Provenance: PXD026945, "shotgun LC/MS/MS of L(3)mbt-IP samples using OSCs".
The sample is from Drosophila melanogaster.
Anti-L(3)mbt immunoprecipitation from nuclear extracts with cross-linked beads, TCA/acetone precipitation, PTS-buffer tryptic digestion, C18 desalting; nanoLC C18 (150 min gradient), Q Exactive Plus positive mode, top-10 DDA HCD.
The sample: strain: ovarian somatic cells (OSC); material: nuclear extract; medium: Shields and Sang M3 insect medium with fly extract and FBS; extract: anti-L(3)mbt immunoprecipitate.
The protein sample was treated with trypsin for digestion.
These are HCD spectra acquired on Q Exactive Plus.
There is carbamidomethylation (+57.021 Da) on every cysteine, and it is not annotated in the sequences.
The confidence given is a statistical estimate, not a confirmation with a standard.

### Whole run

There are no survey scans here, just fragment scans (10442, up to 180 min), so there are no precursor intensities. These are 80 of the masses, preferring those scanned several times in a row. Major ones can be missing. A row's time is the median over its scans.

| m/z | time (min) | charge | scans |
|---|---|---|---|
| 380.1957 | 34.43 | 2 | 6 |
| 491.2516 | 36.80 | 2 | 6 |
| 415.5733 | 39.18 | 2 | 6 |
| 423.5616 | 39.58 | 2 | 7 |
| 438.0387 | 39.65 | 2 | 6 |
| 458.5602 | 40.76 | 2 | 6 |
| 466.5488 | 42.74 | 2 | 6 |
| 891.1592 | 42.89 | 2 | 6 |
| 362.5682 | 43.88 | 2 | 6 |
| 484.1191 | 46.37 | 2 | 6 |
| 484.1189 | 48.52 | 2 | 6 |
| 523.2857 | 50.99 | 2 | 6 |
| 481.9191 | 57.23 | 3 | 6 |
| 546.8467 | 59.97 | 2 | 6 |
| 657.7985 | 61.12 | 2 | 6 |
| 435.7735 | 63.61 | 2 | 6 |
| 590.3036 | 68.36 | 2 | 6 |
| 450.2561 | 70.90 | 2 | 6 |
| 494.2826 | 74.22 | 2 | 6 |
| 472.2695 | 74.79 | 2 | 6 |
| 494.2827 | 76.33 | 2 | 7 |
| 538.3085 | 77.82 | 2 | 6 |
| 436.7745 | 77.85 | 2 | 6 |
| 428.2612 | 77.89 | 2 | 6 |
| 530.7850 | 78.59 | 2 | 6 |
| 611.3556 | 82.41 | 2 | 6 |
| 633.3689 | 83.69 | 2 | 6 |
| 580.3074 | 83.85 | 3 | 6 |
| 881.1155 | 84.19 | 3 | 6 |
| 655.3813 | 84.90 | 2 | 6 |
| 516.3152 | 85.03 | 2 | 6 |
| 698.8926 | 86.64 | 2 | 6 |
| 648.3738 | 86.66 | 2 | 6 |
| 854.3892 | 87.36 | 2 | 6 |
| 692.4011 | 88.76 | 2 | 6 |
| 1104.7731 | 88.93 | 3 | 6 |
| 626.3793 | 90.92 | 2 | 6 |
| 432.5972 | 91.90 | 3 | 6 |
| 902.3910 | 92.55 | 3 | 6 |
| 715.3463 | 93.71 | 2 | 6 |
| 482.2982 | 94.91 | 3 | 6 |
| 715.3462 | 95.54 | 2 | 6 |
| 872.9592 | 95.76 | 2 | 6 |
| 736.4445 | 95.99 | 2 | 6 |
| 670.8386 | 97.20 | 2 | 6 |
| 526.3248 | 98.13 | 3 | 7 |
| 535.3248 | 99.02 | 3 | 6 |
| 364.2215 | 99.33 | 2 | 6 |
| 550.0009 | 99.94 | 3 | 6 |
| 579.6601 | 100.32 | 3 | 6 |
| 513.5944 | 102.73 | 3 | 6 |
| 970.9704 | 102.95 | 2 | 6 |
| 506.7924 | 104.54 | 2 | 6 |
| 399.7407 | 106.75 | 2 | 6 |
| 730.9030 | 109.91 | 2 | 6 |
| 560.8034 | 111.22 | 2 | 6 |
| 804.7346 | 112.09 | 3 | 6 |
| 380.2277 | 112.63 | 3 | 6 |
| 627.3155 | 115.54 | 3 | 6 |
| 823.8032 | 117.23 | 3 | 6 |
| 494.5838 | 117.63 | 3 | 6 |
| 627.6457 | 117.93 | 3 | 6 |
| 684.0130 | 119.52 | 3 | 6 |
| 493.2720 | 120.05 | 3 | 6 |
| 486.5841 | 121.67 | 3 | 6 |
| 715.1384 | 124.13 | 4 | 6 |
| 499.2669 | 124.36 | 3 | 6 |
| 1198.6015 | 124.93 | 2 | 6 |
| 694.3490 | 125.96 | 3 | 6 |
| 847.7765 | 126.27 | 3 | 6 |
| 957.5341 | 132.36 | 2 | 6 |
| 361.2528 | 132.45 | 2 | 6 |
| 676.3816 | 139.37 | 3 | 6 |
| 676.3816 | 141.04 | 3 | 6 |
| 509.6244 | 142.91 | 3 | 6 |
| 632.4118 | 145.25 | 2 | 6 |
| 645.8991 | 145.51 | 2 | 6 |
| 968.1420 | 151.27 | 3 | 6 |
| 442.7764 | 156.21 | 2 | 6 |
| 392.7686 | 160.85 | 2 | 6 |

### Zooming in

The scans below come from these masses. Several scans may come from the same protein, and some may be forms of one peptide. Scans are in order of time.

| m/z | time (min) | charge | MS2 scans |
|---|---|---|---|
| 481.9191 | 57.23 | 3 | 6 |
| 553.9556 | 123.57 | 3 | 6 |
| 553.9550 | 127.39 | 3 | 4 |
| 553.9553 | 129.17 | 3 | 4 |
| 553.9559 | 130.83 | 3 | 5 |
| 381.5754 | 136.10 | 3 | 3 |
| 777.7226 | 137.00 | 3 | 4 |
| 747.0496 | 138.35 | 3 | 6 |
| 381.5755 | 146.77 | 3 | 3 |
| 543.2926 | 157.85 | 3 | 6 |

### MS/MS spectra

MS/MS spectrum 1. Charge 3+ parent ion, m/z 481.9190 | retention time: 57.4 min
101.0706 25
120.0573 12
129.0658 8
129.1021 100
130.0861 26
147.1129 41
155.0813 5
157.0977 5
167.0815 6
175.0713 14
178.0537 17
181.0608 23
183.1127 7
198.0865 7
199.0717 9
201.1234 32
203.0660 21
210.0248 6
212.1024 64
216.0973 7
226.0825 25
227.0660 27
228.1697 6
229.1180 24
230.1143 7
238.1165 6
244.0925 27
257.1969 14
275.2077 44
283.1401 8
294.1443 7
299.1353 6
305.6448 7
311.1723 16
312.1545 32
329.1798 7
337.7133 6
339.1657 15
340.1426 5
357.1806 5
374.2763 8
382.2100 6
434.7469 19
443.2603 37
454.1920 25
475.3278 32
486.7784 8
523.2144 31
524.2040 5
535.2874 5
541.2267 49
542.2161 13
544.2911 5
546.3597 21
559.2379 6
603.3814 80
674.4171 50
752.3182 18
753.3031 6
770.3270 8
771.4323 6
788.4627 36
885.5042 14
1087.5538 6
ID: QDIDSPNAGATVKK (confidence 99%)
Marked peaks:
* 101.0706 = a(1)
* 129.0658 = AG internal
* 129.1021 = y(1)-H2O
* 130.0861 = y(1)-NH3
* 147.1129 = y(1)
* 175.0713 = DS-CO internal
* 183.1127 = TV-H2O internal
* 201.1234 = TV internal
* 203.0660 = DS internal
* 212.1024 = PN internal
* 216.0973 = a(2)
* 226.0825 = b(2)-H2O
* 227.0660 = b(2)-NH3
* 228.1697 = VK internal
* 229.1180 = DI internal
* 230.1143 = GAT internal
* 244.0925 = b(2)
* 257.1969 = y(2)-H2O
* 275.2077 = y(2)
* 283.1401 = PNA internal
* 299.1353 = SPN internal
* 329.1798 = a(3)
* 337.7133 = y(7)²⁺
* 339.1657 = b(3)-H2O
* 357.1806 = b(3)
* 374.2763 = y(3)
* 434.7469 = y(9)-NH3²⁺
* 443.2603 = y(9)²⁺
* 454.1920 = b(4)-H2O
* 475.3278 = y(4)
* 486.7784 = y(10)²⁺
* 535.2874 = y(11)-H2O²⁺
* 541.2267 = b(5)-H2O
* 542.2161 = b(5)-NH3
* 544.2911 = y(11)²⁺
* 546.3597 = y(5)
* 559.2379 = b(5)
* 603.3814 = y(6)
* 674.4171 = y(7)
* 752.3182 = b(7)-H2O
* 753.3031 = b(7)-NH3
* 770.3270 = b(7)
* 771.4323 = y(8)-NH3
* 788.4627 = y(8)
* 885.5042 = y(9)

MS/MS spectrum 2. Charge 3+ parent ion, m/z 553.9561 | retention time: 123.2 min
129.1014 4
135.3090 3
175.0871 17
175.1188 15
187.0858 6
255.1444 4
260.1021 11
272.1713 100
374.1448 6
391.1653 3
ID: WMQLGCRGLAKSPR (confidence 45%) / something else (confidence 55%)
Marked peaks:
* 175.1188 = y(1)
* 255.1444 = y(2)-NH3
* 272.1713 = y(2)

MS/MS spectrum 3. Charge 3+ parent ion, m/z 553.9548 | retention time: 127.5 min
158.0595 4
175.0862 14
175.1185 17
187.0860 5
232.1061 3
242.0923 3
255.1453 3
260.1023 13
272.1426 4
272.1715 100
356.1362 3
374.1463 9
ID: unassigned

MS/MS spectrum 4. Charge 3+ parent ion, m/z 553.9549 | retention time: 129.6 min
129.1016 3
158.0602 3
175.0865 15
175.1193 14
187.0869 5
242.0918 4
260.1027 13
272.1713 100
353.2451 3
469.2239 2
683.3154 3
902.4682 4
ID: none found

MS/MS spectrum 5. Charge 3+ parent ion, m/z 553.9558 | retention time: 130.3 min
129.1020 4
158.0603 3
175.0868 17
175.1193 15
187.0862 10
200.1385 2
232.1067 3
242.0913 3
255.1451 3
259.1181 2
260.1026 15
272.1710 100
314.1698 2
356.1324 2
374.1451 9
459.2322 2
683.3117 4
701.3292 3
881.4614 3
ID: WMQLGCRGLAKSPR (confidence 30%) / something else (confidence 70%)
Marked peaks:
* 175.1193 = y(1)
* 200.1385 = AK internal
* 255.1451 = y(2)-NH3
* 272.1710 = y(2)

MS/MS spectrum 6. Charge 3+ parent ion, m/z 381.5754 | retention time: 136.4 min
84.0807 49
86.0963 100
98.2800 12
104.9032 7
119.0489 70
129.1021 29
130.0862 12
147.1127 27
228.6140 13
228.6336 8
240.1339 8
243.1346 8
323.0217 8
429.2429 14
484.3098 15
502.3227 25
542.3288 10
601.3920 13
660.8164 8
ID: KKAPMLGVLGK picked at isotope +1 (confidence 45%) / something else (confidence 55%)
Marked peaks:
* 84.0807 = immonium K-NH3
* 86.0963 = immonium L/I
* 129.1021 = b(2)²⁺
* 130.0862 = y(1)-NH3
* 147.1127 = y(1)

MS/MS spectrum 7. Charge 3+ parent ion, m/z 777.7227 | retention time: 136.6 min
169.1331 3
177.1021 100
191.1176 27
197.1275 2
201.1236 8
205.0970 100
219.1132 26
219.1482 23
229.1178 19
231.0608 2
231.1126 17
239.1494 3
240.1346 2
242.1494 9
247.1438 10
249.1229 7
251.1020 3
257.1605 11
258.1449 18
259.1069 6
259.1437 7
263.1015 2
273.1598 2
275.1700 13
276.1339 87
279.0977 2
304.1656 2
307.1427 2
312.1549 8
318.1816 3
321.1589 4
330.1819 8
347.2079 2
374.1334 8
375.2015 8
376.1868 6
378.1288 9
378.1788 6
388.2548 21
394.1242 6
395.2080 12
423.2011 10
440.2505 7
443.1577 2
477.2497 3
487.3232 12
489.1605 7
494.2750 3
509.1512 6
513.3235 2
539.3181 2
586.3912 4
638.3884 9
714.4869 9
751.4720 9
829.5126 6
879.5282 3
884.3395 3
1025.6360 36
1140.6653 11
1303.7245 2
ID: GFAFVEFDDYDPVDKVVLQK (confidence 99%)
Marked peaks:
* 169.1331 = PV-CO internal
* 177.1021 = a(2)
* 191.1176 = FA-CO internal
* 197.1275 = PV internal
* 201.1236 = VE-CO internal
* 205.0970 = b(2)
* 219.1132 = FA internal
* 219.1482 = FV-CO internal
* 229.1178 = VE internal
* 231.0608 = DD internal
* 242.1494 = LQ internal
* 247.1438 = FV internal
* 251.1020 = DY-CO internal
* 257.1605 = y(2)-H2O
* 258.1449 = y(2)-NH3
* 263.1015 = FD internal
* 275.1700 = y(2)
* 276.1339 = b(3)
* 279.0977 = DY internal
* 312.1549 = DPV internal
* 318.1816 = AFV internal
* 376.1868 = FVE internal
* 378.1288 = FDD internal
* 388.2548 = y(3)
* 394.1242 = DDY internal
* 395.2080 = a(4)
* 423.2011 = b(4)
* 440.2505 = PVDK internal
* 487.3232 = y(4)
* 509.1512 = DDYD internal
* 513.3235 = y(9)²⁺
* 539.3181 = PVDKV internal
* 586.3912 = y(5)
* 638.3884 = PVDKVV internal
* 714.4869 = y(6)
* 829.5126 = y(7)
* 1025.6360 = y(9)
* 1140.6653 = y(10)
* 1303.7245 = y(11)

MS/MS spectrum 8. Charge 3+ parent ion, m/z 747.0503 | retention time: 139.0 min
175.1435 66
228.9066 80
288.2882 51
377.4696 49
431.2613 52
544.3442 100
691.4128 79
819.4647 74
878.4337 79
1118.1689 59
ID: unassigned

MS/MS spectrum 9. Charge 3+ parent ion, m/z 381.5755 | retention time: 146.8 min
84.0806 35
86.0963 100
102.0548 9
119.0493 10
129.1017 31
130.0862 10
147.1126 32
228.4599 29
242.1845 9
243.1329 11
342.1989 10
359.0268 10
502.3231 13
ID: KKAPMLGVLGK picked at isotope +1 (confidence 50%) / something else (confidence 50%)
Marked peaks:
* 84.0806 = immonium K-NH3
* 86.0963 = immonium L/I
* 129.1017 = b(2)²⁺
* 130.0862 = y(1)-NH3
* 147.1126 = y(1)

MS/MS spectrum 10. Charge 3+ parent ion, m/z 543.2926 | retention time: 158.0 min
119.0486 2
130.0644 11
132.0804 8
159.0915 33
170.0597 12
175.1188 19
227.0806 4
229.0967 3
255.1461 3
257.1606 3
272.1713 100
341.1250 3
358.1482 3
ID: WGNIVDVVVMKDPR (confidence 60%) / something else (confidence 40%)
Marked peaks:
* 159.0915 = immonium W
* 175.1188 = y(1)
* 255.1461 = y(2)-NH3
* 272.1713 = y(2)
* 341.1250 = b(3)-NH3
* 358.1482 = b(3)

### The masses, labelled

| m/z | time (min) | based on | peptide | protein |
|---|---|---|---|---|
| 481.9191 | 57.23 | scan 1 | QDIDSPNAGATVKK | Hrb98DE |
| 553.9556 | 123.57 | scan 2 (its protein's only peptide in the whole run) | WMQLGCRGLAKSPR (only a guess) | IP15948p (Q8IRX1), if the peptide is right (rests on one peptide) |
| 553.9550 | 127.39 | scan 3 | not assigned | - |
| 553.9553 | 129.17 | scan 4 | not assigned | - |
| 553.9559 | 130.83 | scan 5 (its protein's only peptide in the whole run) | WMQLGCRGLAKSPR (only a guess) | IP15948p (Q8IRX1), if the peptide is right (rests on one peptide) |
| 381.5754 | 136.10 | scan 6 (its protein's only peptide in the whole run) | KKAPMLGVLGK picked at isotope +1 (only a guess) | Uncharacterized protein, isoform D (M9PCE3), if the peptide is right (rests on one peptide) |
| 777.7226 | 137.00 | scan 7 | GFAFVEFDDYDPVDKVVLQK | Hrb98DE |
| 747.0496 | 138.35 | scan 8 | not assigned | - |
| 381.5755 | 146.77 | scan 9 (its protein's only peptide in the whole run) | KKAPMLGVLGK picked at isotope +1 (only a guess) | Uncharacterized protein, isoform D (M9PCE3), if the peptide is right (rests on one peptide) |
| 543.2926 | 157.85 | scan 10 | WGNIVDVVVMKDPR (uncertain) | Hrb98DE, if the peptide is right |

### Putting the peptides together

- Scans 1 and 7: 2 peptides of Heterogeneous nuclear ribonucleoprotein A1 (Hrb98DE, P07909). These scans cover residues 110-123 and 164-183 of its 365 residues. Scan 10 may belong here too.